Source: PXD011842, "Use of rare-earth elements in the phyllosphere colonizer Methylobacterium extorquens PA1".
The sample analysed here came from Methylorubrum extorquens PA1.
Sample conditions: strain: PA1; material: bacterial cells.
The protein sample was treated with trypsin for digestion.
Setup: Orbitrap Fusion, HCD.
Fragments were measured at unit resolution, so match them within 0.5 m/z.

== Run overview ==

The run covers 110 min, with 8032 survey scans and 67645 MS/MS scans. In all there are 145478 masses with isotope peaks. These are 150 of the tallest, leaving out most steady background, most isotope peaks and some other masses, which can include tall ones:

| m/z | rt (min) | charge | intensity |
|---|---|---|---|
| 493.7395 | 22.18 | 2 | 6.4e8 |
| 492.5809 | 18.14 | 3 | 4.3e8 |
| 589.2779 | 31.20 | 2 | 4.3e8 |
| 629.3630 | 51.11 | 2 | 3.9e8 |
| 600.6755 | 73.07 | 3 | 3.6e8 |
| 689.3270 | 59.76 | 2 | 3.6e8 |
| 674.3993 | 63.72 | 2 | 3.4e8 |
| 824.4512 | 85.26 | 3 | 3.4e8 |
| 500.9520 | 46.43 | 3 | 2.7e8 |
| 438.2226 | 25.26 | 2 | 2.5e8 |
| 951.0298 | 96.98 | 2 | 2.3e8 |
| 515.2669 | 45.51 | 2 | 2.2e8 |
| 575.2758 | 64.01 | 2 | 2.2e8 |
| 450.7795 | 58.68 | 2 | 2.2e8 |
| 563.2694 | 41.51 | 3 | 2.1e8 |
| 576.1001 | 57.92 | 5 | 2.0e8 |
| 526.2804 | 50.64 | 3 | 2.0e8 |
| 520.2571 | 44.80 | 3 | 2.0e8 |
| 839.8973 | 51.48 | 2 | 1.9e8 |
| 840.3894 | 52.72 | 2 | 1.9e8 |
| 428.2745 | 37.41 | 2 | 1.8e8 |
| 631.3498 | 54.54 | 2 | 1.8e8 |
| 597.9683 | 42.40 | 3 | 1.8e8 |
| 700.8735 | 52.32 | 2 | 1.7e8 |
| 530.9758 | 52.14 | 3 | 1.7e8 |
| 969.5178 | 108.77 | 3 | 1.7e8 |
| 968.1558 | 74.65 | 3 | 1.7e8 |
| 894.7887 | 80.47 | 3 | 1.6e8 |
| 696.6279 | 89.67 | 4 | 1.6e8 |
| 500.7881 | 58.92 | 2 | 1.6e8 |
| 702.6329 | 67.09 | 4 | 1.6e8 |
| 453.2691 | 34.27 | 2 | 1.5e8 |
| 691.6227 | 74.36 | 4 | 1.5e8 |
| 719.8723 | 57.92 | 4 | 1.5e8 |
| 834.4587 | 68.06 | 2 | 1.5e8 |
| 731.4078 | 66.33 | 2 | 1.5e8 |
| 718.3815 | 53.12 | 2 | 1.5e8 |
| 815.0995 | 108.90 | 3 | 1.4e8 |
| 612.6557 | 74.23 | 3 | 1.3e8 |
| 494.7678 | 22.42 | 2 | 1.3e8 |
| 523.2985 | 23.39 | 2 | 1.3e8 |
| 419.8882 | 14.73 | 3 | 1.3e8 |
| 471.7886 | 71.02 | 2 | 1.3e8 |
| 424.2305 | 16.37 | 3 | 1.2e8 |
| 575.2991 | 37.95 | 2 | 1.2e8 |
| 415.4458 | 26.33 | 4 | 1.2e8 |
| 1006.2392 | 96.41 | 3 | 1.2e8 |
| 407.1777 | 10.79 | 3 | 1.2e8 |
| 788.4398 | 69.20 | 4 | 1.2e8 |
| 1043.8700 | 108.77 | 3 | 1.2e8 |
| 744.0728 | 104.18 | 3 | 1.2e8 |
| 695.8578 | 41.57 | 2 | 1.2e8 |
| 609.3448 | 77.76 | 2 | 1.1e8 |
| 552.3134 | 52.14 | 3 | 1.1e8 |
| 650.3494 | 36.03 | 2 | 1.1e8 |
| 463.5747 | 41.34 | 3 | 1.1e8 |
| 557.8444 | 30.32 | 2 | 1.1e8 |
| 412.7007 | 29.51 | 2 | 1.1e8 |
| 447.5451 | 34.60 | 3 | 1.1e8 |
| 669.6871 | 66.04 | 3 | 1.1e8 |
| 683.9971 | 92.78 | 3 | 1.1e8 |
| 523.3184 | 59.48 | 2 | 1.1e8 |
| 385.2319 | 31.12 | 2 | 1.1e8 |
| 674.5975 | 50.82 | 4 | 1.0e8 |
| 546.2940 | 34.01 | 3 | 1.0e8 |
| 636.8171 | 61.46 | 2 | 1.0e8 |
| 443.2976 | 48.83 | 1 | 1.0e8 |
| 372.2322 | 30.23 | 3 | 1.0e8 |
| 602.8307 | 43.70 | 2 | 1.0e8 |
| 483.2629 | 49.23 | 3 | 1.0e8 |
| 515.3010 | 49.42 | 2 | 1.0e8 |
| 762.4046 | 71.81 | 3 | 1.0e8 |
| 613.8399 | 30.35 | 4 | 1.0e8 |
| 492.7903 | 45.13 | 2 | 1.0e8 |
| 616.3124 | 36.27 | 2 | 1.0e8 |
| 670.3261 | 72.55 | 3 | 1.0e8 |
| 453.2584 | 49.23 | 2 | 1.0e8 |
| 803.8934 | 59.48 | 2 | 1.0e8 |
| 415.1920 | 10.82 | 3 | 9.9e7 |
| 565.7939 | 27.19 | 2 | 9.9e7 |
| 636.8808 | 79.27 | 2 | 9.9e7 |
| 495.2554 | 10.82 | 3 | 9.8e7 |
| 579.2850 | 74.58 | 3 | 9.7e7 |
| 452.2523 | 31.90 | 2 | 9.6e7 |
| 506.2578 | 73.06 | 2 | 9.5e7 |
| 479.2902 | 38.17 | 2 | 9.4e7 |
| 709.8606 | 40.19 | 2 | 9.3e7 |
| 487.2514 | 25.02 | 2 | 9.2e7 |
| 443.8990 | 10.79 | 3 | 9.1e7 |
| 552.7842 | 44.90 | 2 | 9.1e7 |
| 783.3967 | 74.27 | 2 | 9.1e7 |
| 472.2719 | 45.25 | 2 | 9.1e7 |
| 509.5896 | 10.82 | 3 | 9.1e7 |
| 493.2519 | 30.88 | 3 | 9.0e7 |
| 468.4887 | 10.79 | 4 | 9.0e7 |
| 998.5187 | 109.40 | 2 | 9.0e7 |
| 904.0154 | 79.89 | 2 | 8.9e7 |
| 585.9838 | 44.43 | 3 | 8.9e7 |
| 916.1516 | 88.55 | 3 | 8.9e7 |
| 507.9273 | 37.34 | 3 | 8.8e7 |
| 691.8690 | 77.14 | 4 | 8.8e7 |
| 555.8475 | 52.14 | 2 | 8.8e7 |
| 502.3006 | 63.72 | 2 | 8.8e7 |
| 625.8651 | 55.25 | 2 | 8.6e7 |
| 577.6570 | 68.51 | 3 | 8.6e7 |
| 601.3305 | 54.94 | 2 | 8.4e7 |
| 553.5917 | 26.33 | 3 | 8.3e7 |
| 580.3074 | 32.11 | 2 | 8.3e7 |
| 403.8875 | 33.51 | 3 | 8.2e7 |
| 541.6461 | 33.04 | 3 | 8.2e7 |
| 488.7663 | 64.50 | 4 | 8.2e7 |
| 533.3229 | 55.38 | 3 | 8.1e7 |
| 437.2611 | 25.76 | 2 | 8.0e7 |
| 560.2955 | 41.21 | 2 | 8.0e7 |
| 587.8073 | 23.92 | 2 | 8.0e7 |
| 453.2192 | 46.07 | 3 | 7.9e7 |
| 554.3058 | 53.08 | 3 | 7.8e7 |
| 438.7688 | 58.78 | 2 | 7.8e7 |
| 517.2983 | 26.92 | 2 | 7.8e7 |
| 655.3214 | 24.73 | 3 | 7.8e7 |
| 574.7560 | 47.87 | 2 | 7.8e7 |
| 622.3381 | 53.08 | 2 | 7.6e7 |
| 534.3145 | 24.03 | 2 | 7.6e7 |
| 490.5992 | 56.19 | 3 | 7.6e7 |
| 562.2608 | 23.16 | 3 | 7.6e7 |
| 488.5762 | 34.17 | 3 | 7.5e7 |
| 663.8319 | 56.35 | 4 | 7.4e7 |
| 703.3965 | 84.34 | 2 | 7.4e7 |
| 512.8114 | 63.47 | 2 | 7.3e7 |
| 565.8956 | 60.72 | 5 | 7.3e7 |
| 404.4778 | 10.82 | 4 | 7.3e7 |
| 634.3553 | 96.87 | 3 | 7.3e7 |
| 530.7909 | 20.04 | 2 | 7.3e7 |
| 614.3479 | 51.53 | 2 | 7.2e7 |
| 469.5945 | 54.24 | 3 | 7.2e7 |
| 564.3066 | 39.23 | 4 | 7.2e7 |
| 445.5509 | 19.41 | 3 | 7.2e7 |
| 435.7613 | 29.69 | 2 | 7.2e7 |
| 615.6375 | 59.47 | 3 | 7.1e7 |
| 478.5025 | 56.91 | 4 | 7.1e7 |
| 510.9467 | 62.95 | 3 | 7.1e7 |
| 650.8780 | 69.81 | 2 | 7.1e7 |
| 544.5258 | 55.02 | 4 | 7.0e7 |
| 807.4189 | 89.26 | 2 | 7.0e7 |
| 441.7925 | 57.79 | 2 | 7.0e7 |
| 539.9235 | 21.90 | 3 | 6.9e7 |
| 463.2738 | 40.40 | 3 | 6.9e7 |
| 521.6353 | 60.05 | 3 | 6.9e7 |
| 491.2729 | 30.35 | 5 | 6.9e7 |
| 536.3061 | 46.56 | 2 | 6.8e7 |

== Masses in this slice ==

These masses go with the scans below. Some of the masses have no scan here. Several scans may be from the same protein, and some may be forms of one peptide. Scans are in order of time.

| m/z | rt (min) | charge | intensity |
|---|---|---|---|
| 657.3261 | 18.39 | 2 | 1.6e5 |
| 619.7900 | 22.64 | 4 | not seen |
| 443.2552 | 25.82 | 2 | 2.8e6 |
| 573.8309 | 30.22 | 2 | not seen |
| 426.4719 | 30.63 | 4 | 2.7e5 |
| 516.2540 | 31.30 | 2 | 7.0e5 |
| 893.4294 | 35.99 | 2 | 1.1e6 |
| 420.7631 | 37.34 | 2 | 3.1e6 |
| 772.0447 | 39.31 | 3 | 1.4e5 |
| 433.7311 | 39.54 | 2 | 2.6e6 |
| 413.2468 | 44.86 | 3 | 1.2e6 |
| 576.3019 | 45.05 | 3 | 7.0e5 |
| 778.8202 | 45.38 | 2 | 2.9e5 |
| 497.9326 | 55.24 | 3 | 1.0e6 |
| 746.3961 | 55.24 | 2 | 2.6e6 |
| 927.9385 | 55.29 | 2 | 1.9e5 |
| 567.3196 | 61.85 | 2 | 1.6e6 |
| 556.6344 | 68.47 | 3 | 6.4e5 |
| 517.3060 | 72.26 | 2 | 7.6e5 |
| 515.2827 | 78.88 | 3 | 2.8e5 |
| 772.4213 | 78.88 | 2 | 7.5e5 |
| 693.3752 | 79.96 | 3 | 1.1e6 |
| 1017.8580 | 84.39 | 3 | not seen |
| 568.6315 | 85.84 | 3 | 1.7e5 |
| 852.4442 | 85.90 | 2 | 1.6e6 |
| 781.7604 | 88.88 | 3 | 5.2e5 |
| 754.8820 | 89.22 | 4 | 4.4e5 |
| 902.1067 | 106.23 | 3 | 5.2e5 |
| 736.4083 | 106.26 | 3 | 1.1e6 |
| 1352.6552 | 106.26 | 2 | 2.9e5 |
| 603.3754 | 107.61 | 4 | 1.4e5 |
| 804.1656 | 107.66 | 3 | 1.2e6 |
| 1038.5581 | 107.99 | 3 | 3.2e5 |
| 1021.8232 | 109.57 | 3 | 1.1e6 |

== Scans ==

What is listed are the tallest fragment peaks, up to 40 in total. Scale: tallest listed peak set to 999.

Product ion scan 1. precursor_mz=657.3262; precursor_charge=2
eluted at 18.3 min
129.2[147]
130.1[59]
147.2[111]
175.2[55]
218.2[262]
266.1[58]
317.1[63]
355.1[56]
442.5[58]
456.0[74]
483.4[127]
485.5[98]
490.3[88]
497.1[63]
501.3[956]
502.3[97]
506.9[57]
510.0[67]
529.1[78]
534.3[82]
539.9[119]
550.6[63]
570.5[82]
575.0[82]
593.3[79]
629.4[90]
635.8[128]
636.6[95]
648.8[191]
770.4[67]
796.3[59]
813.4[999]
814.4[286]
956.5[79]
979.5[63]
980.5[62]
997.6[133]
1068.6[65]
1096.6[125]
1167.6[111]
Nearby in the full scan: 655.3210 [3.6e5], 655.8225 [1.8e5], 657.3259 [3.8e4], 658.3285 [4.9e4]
ID: (+43.01)-SARPEGGDPSVAK, uncertain, 50%
Peaks accounted for:
- y1, 147.2
- y2, 218.2
- y3, 317.1
- y5, 501.3
- y10, 956.5
- b8, 813.4
- b10, 997.6
- b11, 1096.6
- b12, 1167.6
- y1-H2O, 129.2
- y5-H2O, 483.4
- b8-NH3, 796.3
- b10-H2O, 979.5
- b11-H2O²⁺, 539.9
- a11, 1068.6
- y5 13C, 502.3
- b8 13C, 814.4

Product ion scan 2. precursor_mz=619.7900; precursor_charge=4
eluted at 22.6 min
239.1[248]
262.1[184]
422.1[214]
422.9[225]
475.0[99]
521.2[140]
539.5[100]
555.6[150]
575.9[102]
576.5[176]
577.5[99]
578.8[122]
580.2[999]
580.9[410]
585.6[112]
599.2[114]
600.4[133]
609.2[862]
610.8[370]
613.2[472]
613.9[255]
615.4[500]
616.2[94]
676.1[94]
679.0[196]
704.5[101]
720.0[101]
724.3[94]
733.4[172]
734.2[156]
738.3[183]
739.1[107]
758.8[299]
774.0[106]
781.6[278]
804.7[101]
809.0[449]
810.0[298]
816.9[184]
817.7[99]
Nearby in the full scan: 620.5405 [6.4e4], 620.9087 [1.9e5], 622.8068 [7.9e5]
ID: unassigned

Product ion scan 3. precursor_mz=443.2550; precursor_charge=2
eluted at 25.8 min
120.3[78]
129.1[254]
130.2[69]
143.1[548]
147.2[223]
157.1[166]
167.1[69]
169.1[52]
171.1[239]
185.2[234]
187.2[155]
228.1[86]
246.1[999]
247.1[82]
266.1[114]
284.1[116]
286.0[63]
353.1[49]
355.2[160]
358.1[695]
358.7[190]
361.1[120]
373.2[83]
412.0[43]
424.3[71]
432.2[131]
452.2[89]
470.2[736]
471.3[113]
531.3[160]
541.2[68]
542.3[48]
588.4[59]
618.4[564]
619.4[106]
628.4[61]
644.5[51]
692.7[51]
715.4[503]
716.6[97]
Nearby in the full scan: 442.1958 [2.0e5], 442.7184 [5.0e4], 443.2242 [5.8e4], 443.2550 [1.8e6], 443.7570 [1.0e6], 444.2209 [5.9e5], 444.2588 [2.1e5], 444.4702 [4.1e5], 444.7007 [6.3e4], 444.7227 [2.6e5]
ID: VAPSVADVK, secure, 99%
Peaks accounted for:
- y1, 147.2
- y2, 246.1
- y3, 361.1
- y4, 432.2
- y5, 531.3
- y6, 618.4
- y7, 715.4
- y7²⁺, 358.1
- b2, 171.1
- b4, 355.2
- y1-H2O, 129.1
- y2-H2O, 228.1
- a2, 143.1
- y6 13C, 619.4
- y7 13C, 716.6

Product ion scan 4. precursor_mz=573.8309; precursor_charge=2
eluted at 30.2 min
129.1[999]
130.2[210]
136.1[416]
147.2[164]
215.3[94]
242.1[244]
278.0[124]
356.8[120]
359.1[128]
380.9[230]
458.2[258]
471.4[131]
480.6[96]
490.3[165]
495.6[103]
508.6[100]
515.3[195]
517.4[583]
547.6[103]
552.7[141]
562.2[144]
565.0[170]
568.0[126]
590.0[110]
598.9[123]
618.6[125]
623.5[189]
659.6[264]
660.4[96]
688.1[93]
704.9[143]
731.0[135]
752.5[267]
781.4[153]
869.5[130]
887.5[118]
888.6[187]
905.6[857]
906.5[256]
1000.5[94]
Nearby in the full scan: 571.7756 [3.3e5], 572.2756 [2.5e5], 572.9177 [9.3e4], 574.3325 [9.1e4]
ID: LKGTDAAVIMK, secure, 99%
Peaks accounted for:
- y1, 147.2
- y2, 278.0
- y4, 490.3
- y9, 905.6
- y10²⁺, 517.4
- b2, 242.1
- b5, 515.3
- b9, 869.5
- b10, 1000.5
- y1-H2O, 129.1
- y9-H2O, 887.5
- prec-H2O²⁺, 565.0
- y9 13C, 906.5

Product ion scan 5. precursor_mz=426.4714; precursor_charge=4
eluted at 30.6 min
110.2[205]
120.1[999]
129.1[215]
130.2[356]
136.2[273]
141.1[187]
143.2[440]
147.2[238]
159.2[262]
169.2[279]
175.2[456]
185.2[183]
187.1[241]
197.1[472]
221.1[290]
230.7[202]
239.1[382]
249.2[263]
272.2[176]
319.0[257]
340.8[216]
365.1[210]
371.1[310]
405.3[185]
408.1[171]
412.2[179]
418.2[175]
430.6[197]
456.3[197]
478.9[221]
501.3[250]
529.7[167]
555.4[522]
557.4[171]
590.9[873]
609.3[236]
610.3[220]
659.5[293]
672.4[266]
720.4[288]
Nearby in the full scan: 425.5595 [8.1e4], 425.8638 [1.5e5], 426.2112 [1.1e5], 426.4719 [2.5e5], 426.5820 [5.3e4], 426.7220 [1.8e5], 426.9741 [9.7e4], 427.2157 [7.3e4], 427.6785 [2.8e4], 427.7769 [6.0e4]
ID: FTHPVAIQHDADVPR, probable, 95%
Peaks accounted for:
- y1, 175.2
- y2, 272.2
- y3, 371.1
- y5, 557.4
- y6, 672.4
- y7²⁺, 405.3
- y12²⁺, 659.5
- b2, 249.2
- b11²⁺, 609.3
- a2, 221.1
- H immonium, 110.2
- F immonium, 120.1

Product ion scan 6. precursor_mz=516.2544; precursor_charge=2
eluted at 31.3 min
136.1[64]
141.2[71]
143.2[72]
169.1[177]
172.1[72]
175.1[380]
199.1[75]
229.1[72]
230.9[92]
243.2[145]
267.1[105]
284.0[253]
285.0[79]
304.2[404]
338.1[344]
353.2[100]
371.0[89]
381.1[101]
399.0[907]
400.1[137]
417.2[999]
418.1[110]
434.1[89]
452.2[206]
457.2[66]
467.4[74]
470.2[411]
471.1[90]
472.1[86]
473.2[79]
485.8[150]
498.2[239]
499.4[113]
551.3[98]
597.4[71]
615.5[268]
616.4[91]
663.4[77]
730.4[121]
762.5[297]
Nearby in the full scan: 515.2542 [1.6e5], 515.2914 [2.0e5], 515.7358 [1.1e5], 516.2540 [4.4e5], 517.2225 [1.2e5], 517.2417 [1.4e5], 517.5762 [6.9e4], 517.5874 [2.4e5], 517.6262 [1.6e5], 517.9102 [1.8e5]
ID: EGDDVVIER, secure, 99%
Peaks accounted for:
- y1, 175.1
- y2, 304.2
- y5, 615.5
- y6, 730.4
- b2-H2O, 169.1
- b3-H2O, 284.0
- b4-H2O, 399.0
- y3 or b4, 417.2
- b5-H2O or y4-H2O, 498.2
- b4-H2O 13C, 400.1
- y5 13C, 616.4

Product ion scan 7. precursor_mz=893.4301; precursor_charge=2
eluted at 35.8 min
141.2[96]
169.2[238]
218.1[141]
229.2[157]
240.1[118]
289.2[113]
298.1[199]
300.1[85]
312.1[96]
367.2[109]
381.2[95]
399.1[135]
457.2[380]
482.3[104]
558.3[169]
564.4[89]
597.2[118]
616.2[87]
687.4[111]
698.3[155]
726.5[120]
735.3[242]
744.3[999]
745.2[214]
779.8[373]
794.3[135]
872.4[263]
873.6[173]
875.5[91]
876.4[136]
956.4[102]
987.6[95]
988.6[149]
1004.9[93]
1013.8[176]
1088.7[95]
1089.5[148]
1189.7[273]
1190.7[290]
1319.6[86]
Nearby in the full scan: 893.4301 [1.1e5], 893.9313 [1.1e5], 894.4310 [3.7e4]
ID: IDAPAETTDGAGETPAAAK, secure, 99%
Peaks accounted for:
- y2, 218.1
- y3, 289.2
- y5, 457.2
- y6, 558.3
- y7, 687.4
- y8, 744.3
- y10, 872.4
- y11, 987.6
- y17²⁺, 779.8
- b2, 229.2
- b3, 300.1
- b6, 597.2
- b7, 698.3
- y8 13C, 745.2

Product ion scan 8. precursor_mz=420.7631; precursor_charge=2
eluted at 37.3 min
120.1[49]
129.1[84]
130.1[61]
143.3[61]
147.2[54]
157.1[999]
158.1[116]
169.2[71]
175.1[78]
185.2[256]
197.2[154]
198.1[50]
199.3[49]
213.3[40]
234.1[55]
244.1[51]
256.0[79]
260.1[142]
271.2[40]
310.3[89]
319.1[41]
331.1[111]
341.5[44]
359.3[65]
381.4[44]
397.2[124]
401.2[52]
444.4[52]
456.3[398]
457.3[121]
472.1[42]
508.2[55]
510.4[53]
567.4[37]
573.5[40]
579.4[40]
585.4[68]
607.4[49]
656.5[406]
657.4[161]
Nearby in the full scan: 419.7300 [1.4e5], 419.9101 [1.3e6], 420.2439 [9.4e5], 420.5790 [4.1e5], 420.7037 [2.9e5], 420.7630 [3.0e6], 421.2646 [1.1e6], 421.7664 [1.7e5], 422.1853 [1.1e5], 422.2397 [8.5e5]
ID: ALAEPVLK, secure, 99%
Peaks accounted for:
- y1, 147.2
- y2, 260.1
- y3, 359.3
- y4, 456.3
- y5, 585.4
- y6, 656.5
- b2, 185.2
- y1-H2O, 129.1
- y5-H2O, 567.4
- a2, 157.1
- y4 13C, 457.3
- y6 13C, 657.4

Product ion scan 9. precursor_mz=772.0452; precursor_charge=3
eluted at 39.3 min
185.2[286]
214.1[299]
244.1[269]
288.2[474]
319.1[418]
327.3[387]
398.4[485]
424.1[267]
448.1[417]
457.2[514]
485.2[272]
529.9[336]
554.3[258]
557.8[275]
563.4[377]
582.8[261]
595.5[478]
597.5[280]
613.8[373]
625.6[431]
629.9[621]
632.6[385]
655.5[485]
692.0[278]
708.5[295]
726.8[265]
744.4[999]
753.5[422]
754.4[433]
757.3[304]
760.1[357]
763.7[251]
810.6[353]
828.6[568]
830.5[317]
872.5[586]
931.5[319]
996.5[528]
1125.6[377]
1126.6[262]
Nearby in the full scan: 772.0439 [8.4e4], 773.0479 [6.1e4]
Against scan 7, this peptide measures about 528.27 Da heavier. Recurring here: that scan's y5, y8 and y10. Shifted by that mass: that scan's b2 to 757.3 (b7 here), b6 to 1125.6 (b11 here).
ID: EGSVRIDAPAETTDGAGETPAAAK, probable, 90%
Peaks accounted for:
- y5, 457.2
- y8, 744.4
- y10, 872.5
- y13²⁺, 595.5
- b7, 757.3
- b10, 996.5
- b11, 1125.6
- b11²⁺, 563.4
- b12²⁺, 613.8
- b11-H2O²⁺, 554.3
- b13-H2O²⁺, 655.5
- b11 13C, 1126.6

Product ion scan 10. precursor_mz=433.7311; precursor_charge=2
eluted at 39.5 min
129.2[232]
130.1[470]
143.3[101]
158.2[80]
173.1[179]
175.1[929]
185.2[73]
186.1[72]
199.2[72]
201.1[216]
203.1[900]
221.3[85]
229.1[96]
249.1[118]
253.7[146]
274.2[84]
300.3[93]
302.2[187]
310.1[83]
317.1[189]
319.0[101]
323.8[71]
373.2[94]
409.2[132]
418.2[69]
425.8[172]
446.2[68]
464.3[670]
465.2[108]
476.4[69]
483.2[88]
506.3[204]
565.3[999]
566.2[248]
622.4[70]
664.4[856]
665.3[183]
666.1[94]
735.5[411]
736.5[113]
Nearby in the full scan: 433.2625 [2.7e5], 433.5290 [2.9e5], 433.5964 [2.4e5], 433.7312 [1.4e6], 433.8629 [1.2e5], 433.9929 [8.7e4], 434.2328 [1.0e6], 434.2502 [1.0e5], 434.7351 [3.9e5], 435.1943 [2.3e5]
ID: MAVTFAAR, secure, 99%
Peaks accounted for:
- y3, 317.1
- y4, 464.3
- y5, 565.3
- y6, 664.4
- y7, 735.5
- b2, 203.1
- b3, 302.2
- y1-NH3, 158.2
- y2-NH3, 229.1
- y4-H2O, 446.2
- y6-H2O²⁺, 323.8
- b2-H2O, 185.2
- y1 or a2, 175.1
- a3 or y5-H2O²⁺, 274.2
- y4 13C, 465.2
- y5 13C, 566.2
- y6 13C, 665.3
- y7 13C, 736.5

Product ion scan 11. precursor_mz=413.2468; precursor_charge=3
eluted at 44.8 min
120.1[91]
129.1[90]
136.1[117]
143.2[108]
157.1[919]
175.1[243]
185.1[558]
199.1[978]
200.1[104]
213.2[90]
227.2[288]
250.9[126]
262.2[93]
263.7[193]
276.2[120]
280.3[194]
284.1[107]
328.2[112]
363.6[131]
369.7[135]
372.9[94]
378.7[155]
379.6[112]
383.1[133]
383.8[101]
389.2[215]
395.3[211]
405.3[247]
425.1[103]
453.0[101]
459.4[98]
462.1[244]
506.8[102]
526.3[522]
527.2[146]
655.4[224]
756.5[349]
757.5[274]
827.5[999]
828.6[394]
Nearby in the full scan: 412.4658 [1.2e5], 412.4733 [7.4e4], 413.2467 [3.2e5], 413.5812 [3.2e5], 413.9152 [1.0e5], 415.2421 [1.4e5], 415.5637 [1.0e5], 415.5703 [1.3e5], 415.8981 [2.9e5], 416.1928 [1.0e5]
ID: LLAIATEHLTR, secure, 99%
Peaks accounted for:
- y1, 175.1
- y2, 276.2
- y3, 389.2
- y4, 526.3
- y4²⁺, 263.7
- y5, 655.4
- y5²⁺, 328.2
- y6, 756.5
- y6²⁺, 378.7
- y7, 827.5
- y9²⁺, 506.8
- b2, 227.2
- b8²⁺, 425.1
- y1-H2O, 157.1
- y7-H2O²⁺, 405.3
- b3-H2O, 280.3
- a2, 199.1
- y4 13C, 527.2
- y7 13C, 828.6

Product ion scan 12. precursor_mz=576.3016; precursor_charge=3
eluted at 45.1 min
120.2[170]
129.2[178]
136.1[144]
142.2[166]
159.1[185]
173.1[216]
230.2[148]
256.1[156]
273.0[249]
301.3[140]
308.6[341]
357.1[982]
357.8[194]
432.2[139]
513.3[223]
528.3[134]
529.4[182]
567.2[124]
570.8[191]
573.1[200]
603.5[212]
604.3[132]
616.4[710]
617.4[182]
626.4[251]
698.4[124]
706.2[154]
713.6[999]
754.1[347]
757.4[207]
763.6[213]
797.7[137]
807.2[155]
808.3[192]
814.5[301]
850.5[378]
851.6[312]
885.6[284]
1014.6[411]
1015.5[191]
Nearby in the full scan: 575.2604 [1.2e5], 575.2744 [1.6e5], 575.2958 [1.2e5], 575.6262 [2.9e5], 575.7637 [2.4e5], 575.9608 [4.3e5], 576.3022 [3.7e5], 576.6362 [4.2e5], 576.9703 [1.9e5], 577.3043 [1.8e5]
ID: RINEIMGAEPPGSSLR, secure, 99%
Peaks accounted for:
- y6, 616.4
- y7, 713.6
- b4, 513.3
- b5, 626.4
- b6, 757.4
- b7, 814.5
- b8, 885.6
- b9, 1014.6
- a1, 129.2
- y6 13C, 617.4
- b9 13C, 1015.5

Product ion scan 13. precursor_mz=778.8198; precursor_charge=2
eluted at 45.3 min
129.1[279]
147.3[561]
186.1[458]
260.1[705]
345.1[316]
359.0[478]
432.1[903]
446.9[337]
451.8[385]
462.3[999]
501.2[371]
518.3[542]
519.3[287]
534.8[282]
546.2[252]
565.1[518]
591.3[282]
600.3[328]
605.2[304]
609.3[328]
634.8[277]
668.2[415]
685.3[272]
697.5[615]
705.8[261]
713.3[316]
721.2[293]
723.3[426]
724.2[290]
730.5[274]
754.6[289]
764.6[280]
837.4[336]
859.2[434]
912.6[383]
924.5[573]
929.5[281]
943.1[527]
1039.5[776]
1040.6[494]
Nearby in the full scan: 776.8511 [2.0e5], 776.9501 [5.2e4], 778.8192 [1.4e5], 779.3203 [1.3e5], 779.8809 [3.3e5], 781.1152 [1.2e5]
ID: no reliable match

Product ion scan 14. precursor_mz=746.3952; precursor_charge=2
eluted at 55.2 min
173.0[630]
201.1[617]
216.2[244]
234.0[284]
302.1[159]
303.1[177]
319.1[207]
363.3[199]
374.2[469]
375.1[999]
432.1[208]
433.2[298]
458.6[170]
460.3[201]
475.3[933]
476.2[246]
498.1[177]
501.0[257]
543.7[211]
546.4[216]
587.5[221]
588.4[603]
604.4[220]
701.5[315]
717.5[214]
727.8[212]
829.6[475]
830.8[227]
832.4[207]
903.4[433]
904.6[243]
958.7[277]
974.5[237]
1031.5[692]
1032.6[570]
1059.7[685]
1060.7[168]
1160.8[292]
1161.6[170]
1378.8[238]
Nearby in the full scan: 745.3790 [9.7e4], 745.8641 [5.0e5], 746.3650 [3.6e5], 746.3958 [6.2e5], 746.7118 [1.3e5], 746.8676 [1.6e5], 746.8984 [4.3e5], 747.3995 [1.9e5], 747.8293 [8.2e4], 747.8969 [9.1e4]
ID: TVMTTEQLLTAQR, secure, 99%
Peaks accounted for:
- y2, 303.1
- y3, 374.2
- y4, 475.3
- y5, 588.4
- y6, 701.5
- y7, 829.6
- y8, 958.7
- y9, 1059.7
- y10, 1160.8
- b2, 201.1
- b4, 433.2
- a2, 173.0
- y4 13C, 476.2
- y9 13C, 1060.7
- y10 13C, 1161.6

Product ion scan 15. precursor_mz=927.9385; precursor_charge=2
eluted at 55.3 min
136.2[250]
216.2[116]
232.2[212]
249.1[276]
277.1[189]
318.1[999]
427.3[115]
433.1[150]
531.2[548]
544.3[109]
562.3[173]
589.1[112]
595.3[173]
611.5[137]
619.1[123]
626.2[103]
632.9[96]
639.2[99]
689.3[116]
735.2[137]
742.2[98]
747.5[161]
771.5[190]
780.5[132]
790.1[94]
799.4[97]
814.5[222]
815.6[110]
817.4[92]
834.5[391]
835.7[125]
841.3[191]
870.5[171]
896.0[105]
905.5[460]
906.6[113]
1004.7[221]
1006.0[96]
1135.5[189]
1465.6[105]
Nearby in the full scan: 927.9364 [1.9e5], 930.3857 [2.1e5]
ID: LYLNDTMVASGQSGADGR, secure, 99%
Peaks accounted for:
- y2, 232.2
- y6, 562.3
- y8, 747.5
- y9, 834.5
- y10, 905.5
- y11, 1004.7
- y12, 1135.5
- y15, 1465.6
- y16²⁺, 790.1
- b2, 277.1
- y6-H2O, 544.3
- y9-NH3, 817.4
- a2, 249.1
- y13²⁺ or b5, 619.1
- Y immonium, 136.2
- y10 13C, 906.6

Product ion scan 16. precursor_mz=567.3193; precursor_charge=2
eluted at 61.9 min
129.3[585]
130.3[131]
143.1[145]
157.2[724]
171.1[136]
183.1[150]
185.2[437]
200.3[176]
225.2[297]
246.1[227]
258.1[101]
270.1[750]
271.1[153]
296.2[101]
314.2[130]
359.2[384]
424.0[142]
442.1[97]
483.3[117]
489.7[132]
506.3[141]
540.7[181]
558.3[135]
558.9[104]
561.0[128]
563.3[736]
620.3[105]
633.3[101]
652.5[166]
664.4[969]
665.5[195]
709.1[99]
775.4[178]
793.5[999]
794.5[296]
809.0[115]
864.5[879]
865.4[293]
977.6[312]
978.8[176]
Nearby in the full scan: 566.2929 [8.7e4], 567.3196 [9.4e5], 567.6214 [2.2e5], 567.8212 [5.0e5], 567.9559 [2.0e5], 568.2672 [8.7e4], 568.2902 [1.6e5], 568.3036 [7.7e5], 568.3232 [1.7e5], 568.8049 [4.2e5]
ID: GVLAETGFLAR, secure, 99%
Peaks accounted for:
- y2, 246.1
- y3, 359.2
- y4, 506.3
- y5, 563.3
- y6, 664.4
- y7, 793.5
- y8, 864.5
- y9, 977.6
- b2, 157.2
- b3, 270.1
- b8, 775.4
- a2, 129.3
- prec-H2O²⁺, 558.3
- y6 13C, 665.5
- y7 13C, 794.5
- y8 13C, 865.4
- y9 13C, 978.8

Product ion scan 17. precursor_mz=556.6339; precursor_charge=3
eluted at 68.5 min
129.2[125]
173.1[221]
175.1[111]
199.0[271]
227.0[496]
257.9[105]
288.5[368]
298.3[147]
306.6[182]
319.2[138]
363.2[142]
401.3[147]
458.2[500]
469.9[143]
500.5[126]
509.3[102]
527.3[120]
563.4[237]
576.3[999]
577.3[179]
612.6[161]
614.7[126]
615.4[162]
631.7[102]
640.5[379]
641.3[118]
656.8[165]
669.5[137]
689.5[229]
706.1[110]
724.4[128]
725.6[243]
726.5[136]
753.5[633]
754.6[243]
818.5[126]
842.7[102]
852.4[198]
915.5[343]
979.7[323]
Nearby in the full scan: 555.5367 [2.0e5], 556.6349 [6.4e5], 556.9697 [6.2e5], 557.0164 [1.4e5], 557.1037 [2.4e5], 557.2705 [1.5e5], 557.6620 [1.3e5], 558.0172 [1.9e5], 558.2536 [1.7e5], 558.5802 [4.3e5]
ID: AALRDLIPELPC(+57.02)GSR, secure, 99%
Peaks accounted for:
- y1, 175.1
- y3, 319.2
- y5, 576.3
- y6, 689.5
- y7, 818.5
- y8, 915.5
- y8²⁺, 458.2
- b5, 527.3
- b6, 640.5
- b7, 753.5
- b9, 979.7
- b5-H2O, 509.3
- y5 13C, 577.3
- b6 13C, 641.3
- b7 13C, 754.6

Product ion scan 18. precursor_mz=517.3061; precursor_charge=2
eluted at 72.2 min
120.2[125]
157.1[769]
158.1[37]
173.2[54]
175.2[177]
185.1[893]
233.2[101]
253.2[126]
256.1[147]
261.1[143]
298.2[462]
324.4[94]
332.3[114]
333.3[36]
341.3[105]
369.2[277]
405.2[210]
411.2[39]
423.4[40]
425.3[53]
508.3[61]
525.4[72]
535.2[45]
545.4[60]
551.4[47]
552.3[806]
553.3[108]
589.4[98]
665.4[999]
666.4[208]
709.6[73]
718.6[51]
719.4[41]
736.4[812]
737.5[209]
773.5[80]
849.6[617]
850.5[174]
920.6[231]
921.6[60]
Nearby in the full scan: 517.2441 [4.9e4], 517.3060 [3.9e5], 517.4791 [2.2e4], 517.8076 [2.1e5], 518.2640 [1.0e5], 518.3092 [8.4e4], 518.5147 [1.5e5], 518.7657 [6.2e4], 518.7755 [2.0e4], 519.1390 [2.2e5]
ID: LALALFTER, secure, 99%
Peaks accounted for:
- y1, 175.2
- y3, 405.2
- y4, 552.3
- y5, 665.4
- y6, 736.4
- y7, 849.6
- y7²⁺, 425.3
- y8, 920.6
- b2, 185.1
- b3, 298.2
- b4, 369.2
- y4-NH3, 535.2
- y5-H2O²⁺, 324.4
- a2, 157.1
- a4, 341.3
- prec-H2O²⁺, 508.3
- F immonium, 120.2
- y4 13C, 553.3
- y5 13C, 666.4
- y6 13C, 737.5
- y7 13C, 850.5
- y8 13C, 921.6

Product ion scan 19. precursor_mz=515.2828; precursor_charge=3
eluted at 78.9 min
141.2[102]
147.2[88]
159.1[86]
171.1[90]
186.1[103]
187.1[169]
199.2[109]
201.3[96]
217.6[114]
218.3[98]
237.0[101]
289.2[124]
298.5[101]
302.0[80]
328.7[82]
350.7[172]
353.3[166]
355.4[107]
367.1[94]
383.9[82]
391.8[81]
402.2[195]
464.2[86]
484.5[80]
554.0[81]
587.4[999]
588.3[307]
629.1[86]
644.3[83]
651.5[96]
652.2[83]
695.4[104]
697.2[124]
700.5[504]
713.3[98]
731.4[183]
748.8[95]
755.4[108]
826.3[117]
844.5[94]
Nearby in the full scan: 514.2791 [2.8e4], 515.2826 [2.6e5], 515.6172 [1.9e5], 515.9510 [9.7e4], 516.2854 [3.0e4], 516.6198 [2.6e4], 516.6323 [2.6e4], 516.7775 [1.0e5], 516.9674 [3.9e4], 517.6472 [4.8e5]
ID: ADGETVTGLIGQLAAK, secure, 99%
Peaks accounted for:
- y1, 147.2
- y2, 218.3
- y3, 289.2
- y4, 402.2
- y6, 587.4
- y7, 700.5
- y7²⁺, 350.7
- b2, 187.1
- b8, 731.4
- b9, 844.5
- b8-H2O, 713.3
- a2, 159.1
- y6 13C, 588.3

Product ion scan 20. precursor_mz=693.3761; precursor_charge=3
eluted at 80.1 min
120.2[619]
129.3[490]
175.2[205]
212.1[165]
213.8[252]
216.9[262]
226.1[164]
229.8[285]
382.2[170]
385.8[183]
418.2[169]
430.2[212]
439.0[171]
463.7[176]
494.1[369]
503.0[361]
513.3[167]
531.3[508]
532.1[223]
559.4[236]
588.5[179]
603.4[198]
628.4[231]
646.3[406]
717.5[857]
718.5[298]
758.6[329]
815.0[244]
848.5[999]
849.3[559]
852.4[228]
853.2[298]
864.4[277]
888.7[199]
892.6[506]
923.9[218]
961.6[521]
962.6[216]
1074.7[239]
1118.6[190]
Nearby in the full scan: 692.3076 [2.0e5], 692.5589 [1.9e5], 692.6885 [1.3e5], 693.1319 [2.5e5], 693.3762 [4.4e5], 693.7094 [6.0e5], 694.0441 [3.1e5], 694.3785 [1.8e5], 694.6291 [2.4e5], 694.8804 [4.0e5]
ID: FVKGPVFTQLLMADEINR, secure, 99%
Peaks accounted for:
- y1, 175.2
- y4, 531.3
- y5, 646.3
- y7, 848.5
- y8, 961.6
- y9, 1074.7
- y15²⁺, 852.4
- b4²⁺, 216.9
- b8²⁺, 439.0
- b9²⁺, 503.0
- b10²⁺, 559.4
- y4-H2O, 513.3
- y14-H2O²⁺, 815.0
- b9-H2O²⁺, 494.1
- b6 or y5-H2O, 628.4
- F immonium, 120.2
- y7 13C, 849.3
- y8 13C, 962.6

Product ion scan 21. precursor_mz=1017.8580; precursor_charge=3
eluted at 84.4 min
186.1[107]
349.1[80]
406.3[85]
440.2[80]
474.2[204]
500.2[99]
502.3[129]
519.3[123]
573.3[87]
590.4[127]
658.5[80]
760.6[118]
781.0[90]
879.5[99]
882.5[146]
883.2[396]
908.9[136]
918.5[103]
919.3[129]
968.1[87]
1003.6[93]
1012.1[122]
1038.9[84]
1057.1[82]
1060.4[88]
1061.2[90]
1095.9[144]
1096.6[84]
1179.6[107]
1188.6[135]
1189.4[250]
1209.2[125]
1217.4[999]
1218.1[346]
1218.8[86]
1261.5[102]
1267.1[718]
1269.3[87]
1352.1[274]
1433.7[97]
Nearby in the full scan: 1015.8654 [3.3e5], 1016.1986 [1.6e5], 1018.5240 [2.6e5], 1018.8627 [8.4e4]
ID: unidentified

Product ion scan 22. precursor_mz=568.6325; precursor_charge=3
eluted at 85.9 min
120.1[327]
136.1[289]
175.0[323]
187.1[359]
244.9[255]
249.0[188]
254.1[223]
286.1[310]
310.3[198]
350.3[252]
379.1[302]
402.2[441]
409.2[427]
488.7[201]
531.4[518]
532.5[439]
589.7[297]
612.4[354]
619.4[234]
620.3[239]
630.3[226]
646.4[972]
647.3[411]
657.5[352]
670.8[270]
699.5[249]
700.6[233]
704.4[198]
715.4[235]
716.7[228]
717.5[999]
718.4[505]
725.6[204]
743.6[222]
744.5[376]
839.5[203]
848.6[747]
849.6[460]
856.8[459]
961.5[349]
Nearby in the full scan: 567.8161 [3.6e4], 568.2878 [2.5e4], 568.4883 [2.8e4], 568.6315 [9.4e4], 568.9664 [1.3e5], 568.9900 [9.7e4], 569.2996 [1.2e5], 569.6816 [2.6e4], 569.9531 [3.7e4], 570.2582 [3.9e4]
Against scan 20, this peptide measures about 374.23 Da lighter. The peaks in common include that scan's y1, y4, y5, y7 and y8.
ID: GPVFTQLLMADEINR, secure, 99%
Peaks accounted for:
- y1, 175.0
- y3, 402.2
- y4, 531.4
- y5, 646.4
- y6, 717.5
- y7, 848.6
- y8, 961.5
- b3, 254.1
- b6, 630.3
- b7, 743.6
- b8, 856.8
- y6-H2O or b13-H2O²⁺, 699.5
- F immonium, 120.1
- y5 13C, 647.3
- y6 13C, 718.4
- y7 13C, 849.6

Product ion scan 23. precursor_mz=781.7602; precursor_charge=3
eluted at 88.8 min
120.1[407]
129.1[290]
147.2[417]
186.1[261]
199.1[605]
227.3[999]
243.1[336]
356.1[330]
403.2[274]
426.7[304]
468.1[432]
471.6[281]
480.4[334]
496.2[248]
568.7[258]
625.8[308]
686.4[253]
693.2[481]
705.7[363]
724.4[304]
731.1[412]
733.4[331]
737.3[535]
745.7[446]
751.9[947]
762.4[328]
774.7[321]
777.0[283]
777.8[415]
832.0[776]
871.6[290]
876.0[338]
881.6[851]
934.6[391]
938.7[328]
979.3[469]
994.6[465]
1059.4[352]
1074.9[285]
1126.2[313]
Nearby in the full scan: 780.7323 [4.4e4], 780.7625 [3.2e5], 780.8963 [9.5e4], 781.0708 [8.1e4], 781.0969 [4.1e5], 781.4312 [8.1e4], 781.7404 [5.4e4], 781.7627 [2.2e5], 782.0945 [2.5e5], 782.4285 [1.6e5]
ID: LLELLVC(+57.02)PLTKEPLEYDAAR, probable, 90%
Peaks accounted for:
- y6, 724.4
- y8, 934.6
- y8²⁺, 468.1
- y13²⁺, 751.9
- y14²⁺, 832.0
- y15²⁺, 881.6
- y16³⁺, 625.8
- y17²⁺, 994.6
- y18²⁺, 1059.4
- b2, 227.3
- b3, 356.1
- b12²⁺, 705.7
- a2, 199.1

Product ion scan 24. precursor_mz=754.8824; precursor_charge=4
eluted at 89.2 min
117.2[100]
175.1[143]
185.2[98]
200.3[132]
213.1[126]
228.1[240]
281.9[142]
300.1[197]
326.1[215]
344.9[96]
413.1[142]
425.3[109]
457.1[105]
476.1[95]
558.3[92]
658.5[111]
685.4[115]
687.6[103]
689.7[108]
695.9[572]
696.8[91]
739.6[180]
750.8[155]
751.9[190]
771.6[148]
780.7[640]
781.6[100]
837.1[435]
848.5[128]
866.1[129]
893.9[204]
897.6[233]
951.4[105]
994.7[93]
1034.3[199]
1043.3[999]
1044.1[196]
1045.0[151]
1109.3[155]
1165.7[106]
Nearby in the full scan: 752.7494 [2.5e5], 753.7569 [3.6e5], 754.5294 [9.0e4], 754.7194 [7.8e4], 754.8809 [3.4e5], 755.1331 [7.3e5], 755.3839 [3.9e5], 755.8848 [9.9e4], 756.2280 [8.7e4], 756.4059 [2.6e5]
ID: VQFTPDLMPSDILGTEILDEDAERRR, secure, 99%
Peaks accounted for:
- y1, 175.1
- y5, 687.6
- y12²⁺, 751.9
- y13²⁺, 780.7
- y14²⁺, 837.1
- y15²⁺, 893.9
- y16²⁺, 951.4
- y17²⁺, 994.7
- y18²⁺, 1043.3
- y18³⁺, 695.9
- y19³⁺, 739.6
- b2, 228.1
- b4, 476.1
- a2, 200.3
- prec-H2O⁴⁺, 750.8

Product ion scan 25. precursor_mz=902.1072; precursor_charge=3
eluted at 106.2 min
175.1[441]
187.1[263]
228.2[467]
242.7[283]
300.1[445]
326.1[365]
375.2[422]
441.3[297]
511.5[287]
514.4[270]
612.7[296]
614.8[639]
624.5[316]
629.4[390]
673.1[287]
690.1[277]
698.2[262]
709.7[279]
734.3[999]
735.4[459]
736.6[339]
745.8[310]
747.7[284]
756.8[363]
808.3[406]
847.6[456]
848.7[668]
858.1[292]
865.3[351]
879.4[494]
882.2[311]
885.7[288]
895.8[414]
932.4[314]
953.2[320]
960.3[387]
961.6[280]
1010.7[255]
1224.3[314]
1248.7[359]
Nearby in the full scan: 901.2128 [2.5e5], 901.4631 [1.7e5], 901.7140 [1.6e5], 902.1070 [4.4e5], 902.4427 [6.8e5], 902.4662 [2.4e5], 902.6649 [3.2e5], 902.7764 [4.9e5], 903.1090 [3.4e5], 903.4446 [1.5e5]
Compared with scan 24, the neutral mass is about 312.20 Da lighter. Recurring here: scan 24's b2 and y1. Shifted by that mass, divided by the ion's charge: that scan's y13²⁺ to 624.5 (y11²⁺ here).
ID: VQFTPDLMPSDILGTEILDEDAER, probable, 90%
Peaks accounted for:
- y1, 175.1
- y6, 734.3
- y7, 847.6
- y8, 960.3
- y11²⁺, 624.5
- b2, 228.2
- b8, 932.4
- b12²⁺, 673.1
- b15²⁺, 808.3
- y3 or b3, 375.2
- y6 13C, 735.4

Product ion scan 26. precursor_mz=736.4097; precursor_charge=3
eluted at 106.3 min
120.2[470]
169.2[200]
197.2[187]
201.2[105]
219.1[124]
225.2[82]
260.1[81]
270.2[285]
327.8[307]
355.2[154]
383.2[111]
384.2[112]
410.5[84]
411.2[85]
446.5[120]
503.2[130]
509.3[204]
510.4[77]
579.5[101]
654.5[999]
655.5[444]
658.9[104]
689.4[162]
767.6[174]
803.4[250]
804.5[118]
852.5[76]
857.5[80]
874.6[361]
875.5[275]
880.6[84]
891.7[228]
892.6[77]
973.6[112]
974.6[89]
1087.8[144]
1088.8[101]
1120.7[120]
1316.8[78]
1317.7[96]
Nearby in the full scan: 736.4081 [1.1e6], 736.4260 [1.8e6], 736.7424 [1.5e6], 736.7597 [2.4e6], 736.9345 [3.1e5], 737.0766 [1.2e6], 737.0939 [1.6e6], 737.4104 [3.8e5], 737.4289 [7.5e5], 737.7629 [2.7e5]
ID: AGTPITWGDDVLTILPATLPR, uncertain, 60%
Peaks accounted for:
- y6, 654.5
- y6²⁺, 327.8
- y7, 767.6
- y7²⁺, 384.2
- y8, 880.6
- b17-H2O²⁺, 852.5
- y6 13C, 655.5

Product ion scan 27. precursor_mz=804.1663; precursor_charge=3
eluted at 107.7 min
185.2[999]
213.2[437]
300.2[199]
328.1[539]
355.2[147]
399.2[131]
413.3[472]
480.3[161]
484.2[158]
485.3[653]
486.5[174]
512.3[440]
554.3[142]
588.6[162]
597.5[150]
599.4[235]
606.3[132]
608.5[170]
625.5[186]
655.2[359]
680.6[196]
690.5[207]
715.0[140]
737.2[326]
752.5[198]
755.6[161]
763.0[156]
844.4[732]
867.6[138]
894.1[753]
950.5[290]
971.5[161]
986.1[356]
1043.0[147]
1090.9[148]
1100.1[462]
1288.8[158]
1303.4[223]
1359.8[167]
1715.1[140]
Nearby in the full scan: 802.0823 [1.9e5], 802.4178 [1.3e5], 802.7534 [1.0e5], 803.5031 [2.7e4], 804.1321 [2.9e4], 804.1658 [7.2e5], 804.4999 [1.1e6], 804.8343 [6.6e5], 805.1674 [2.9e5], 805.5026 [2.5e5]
ID: IVDLALVTILAGGHGLLVGLPGLAK, secure, 99%
Peaks accounted for:
- y5, 485.3
- y7, 655.2
- y9, 867.6
- y14, 1288.8
- y15, 1359.8
- y15²⁺, 680.6
- y16²⁺, 737.2
- y18²⁺, 844.4
- y20²⁺, 950.5
- y21²⁺, 986.1
- y23²⁺, 1100.1
- b2, 213.2
- b3, 328.1
- b5, 512.3
- a2, 185.2
- a3, 300.2
- a5, 484.2
- a4 or b8²⁺, 413.3

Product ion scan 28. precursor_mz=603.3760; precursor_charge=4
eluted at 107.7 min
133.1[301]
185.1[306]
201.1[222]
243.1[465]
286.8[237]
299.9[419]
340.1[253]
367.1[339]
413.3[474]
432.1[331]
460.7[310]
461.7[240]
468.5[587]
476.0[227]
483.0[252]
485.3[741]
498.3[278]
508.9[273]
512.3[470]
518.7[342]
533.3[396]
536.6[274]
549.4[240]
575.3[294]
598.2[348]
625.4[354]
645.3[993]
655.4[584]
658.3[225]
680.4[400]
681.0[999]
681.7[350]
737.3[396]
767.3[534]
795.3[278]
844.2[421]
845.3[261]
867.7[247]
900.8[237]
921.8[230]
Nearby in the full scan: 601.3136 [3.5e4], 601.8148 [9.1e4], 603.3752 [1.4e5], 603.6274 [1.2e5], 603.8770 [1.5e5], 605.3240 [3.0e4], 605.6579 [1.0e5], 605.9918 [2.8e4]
The same neutral mass as scan 27, at another charge and at about the same time. Shared peaks include that scan's b5, y5, y7, y9, y15²⁺, y16²⁺ and y18²⁺.
ID: IVDLALVTILAGGHGLLVGLPGLAK, probable, 90%
Peaks accounted for:
- y5, 485.3
- y5²⁺, 243.1
- y6²⁺, 299.9
- y7, 655.4
- y9, 867.7
- y14²⁺, 645.3
- y15²⁺, 680.4
- y16²⁺, 737.3
- y18²⁺, 844.2
- b5, 512.3
- b6, 625.4
- y2-NH3, 201.1
- a2, 185.1

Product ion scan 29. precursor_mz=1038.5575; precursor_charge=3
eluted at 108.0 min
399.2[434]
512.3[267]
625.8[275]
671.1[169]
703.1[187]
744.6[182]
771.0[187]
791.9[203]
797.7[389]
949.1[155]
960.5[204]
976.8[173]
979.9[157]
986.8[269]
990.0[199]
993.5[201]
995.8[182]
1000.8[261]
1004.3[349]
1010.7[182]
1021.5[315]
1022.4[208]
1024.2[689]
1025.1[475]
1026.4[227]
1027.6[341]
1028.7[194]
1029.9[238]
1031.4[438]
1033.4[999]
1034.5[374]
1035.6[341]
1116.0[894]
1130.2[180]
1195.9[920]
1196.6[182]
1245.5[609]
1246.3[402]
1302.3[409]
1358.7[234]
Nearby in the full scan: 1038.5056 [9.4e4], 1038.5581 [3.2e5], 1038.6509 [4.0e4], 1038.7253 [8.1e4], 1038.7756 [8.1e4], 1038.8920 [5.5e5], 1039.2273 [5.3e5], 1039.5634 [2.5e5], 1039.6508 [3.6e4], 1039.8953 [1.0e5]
ID: (+43.01)-LLELLVC(+57.02)PLTKEPLEYDAAREELISR, uncertain, 40%
Peaks accounted for:
- y16²⁺, 960.5
- y17²⁺, 1010.7
- y19²⁺, 1116.0
- y20²⁺, 1195.9
- y20³⁺, 797.7
- y21²⁺, 1245.5
- y23²⁺, 1358.7
- y24³⁺, 949.1
- y25³⁺, 986.8
- b3, 399.2
- b4, 512.3

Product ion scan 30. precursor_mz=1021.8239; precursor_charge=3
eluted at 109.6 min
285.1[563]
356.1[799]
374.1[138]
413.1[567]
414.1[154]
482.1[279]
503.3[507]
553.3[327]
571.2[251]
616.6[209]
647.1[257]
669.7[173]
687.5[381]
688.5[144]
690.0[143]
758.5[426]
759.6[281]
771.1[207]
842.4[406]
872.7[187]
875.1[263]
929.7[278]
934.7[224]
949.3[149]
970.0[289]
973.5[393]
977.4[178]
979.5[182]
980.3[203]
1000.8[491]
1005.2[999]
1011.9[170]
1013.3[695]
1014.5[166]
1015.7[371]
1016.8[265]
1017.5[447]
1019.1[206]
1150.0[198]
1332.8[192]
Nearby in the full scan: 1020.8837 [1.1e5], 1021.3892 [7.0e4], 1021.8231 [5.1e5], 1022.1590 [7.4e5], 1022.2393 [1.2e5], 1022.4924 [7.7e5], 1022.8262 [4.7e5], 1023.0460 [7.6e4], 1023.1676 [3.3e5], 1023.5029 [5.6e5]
ID: (+27.99)-AQGAGSASTTSLDDGIVATAETC(+57.02)LAAIEQAR, uncertain, 40%
Peaks accounted for:
- y3, 374.1
- y4, 503.3
- y5, 616.6
- y6, 687.5
- y7, 758.5
- y12, 1332.8
- b3, 285.1
- b4, 356.1
- b5, 413.1
- b7, 571.2
- b7-H2O, 553.3
- b10-H2O, 842.4
- b5 13C, 414.1
- y6 13C, 688.5

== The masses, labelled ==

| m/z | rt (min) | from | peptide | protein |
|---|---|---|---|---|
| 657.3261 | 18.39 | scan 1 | (+43.01)-SARPEGGDPSVAK (uncertain) | ATPase associated with various cellular activities AAA_3 (B7KU94), if the peptide is right |
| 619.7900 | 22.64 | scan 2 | not assigned | - |
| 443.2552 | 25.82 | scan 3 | VAPSVADVK | ATPase associated with various cellular activities AAA_3 (B7KU94) |
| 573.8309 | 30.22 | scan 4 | LKGTDAAVIMK | cobI |
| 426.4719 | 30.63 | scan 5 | FTHPVAIQHDADVPR | TetR family transcriptional regulator (A0AAX3WJY2) |
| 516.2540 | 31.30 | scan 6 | EGDDVVIER | Heme biosynthesis protein HemY (A0A1S1NY36) |
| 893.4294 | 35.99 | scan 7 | IDAPAETTDGAGETPAAAK | cobI |
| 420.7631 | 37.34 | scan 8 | ALAEPVLK | ATPase associated with various cellular activities AAA_3 (B7KU94) |
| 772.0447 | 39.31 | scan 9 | EGSVRIDAPAETTDGAGETPAAAK | cobI |
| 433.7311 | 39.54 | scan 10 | MAVTFAAR | ATPase associated with various cellular activities AAA_3 (B7KU94) |
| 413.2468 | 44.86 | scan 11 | LLAIATEHLTR | TetR family transcriptional regulator (A0AAX3WJY2) |
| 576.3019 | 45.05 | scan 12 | RINEIMGAEPPGSSLR | Heme biosynthesis protein HemY (A0A1S1NY36) |
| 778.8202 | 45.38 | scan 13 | not assigned | - |
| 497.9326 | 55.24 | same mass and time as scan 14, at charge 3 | TVMTTEQLLTAQR | ATPase associated with various cellular activities AAA_3 (B7KU94) |
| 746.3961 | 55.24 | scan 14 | TVMTTEQLLTAQR | ATPase associated with various cellular activities AAA_3 (B7KU94) |
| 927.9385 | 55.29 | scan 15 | LYLNDTMVASGQSGADGR | Putative peptidoglycan-binding LysM (A0A2N9AIC0) |
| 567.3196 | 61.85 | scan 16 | GVLAETGFLAR | cobI |
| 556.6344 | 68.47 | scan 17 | AALRDLIPELPC(+57.02)GSR | mxaL |
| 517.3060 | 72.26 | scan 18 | LALALFTER | mxaL |
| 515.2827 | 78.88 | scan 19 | ADGETVTGLIGQLAAK | ATPase associated with various cellular activities AAA_3 (B7KU94) |
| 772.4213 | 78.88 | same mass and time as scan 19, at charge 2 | ADGETVTGLIGQLAAK | ATPase associated with various cellular activities AAA_3 (B7KU94) |
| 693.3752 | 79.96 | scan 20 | FVKGPVFTQLLMADEINR | ATPase associated with various cellular activities AAA_3 (B7KU94) |
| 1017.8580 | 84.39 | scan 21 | not assigned | - |
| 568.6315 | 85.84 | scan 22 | GPVFTQLLMADEINR | ATPase associated with various cellular activities AAA_3 (B7KU94) |
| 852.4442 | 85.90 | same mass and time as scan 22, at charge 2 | GPVFTQLLMADEINR | ATPase associated with various cellular activities AAA_3 (B7KU94) |
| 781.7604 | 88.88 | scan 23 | LLELLVC(+57.02)PLTKEPLEYDAAR | UPF0434 protein BK022_18680 (A0A1S1P316) |
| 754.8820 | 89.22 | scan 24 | VQFTPDLMPSDILGTEILDEDAERRR | ATPase associated with various cellular activities AAA_3 (B7KU94) |
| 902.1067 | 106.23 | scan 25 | VQFTPDLMPSDILGTEILDEDAER | ATPase associated with various cellular activities AAA_3 (B7KU94) |
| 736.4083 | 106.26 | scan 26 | AGTPITWGDDVLTILPATLPR (uncertain) | cobI, if the peptide is right |
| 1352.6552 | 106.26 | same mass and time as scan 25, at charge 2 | VQFTPDLMPSDILGTEILDEDAER | ATPase associated with various cellular activities AAA_3 (B7KU94) |
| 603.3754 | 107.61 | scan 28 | IVDLALVTILAGGHGLLVGLPGLAK | ATPase associated with various cellular activities AAA_3 (B7KU94) |
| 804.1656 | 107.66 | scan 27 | IVDLALVTILAGGHGLLVGLPGLAK | ATPase associated with various cellular activities AAA_3 (B7KU94) |
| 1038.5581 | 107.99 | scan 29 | (+43.01)-LLELLVC(+57.02)PLTKEPLEYDAAREELISR (only a guess) | UPF0434 protein BK022_18680 (A0A1S1P316), if the peptide is right |
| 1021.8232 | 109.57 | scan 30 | (+27.99)-AQGAGSASTTSLDDGIVATAETC(+57.02)LAAIEQAR (only a guess) | ATPase associated with various cellular activities AAA_3 (B7KU94), if the peptide is right |

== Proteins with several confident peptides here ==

- Scans 3, 8, 10, 14, 19, 20, 22, 24, 25, 27 and 28: 10 peptides of ATPase associated with various cellular activities AAA_3 (Mchl_1736, B7KU94, Methylorubrum extorquens). These scans cover residues 45-69, 87-112, 116-133, 220-232, 293-309 and 312-335 of its 336 residues. Scans 1 and 30 may belong here too.
- Scans 4, 7, 9 and 16: 4 peptides of Precorrin-2 C(20)-methyltransferase (cobI, A0A1S1P351, Methylorubrum extorquens). These scans cover residues 2-25, 195-205 and 215-225 of its 265 residues. Scan 26 may belong here too.
- Scans 5 and 11: 2 peptides of TetR family transcriptional regulator (KEC54_09415, A0AAX3WJY2, Methylorubrum extorquens). These scans cover residues 55-65 and 206-220 of its 243 residues.
- Scans 6 and 12: 2 peptides of Heme biosynthesis protein HemY (BK022_17615, A0A1S1NY36, Methylorubrum extorquens). These scans cover residues 13-28 and 50-58 of its 108 residues.
- Scans 17 and 18: 2 peptides of MxaL protein (mxaL, Q49141, Methylorubrum extorquens). These scans cover residues 81-104 of its 336 residues.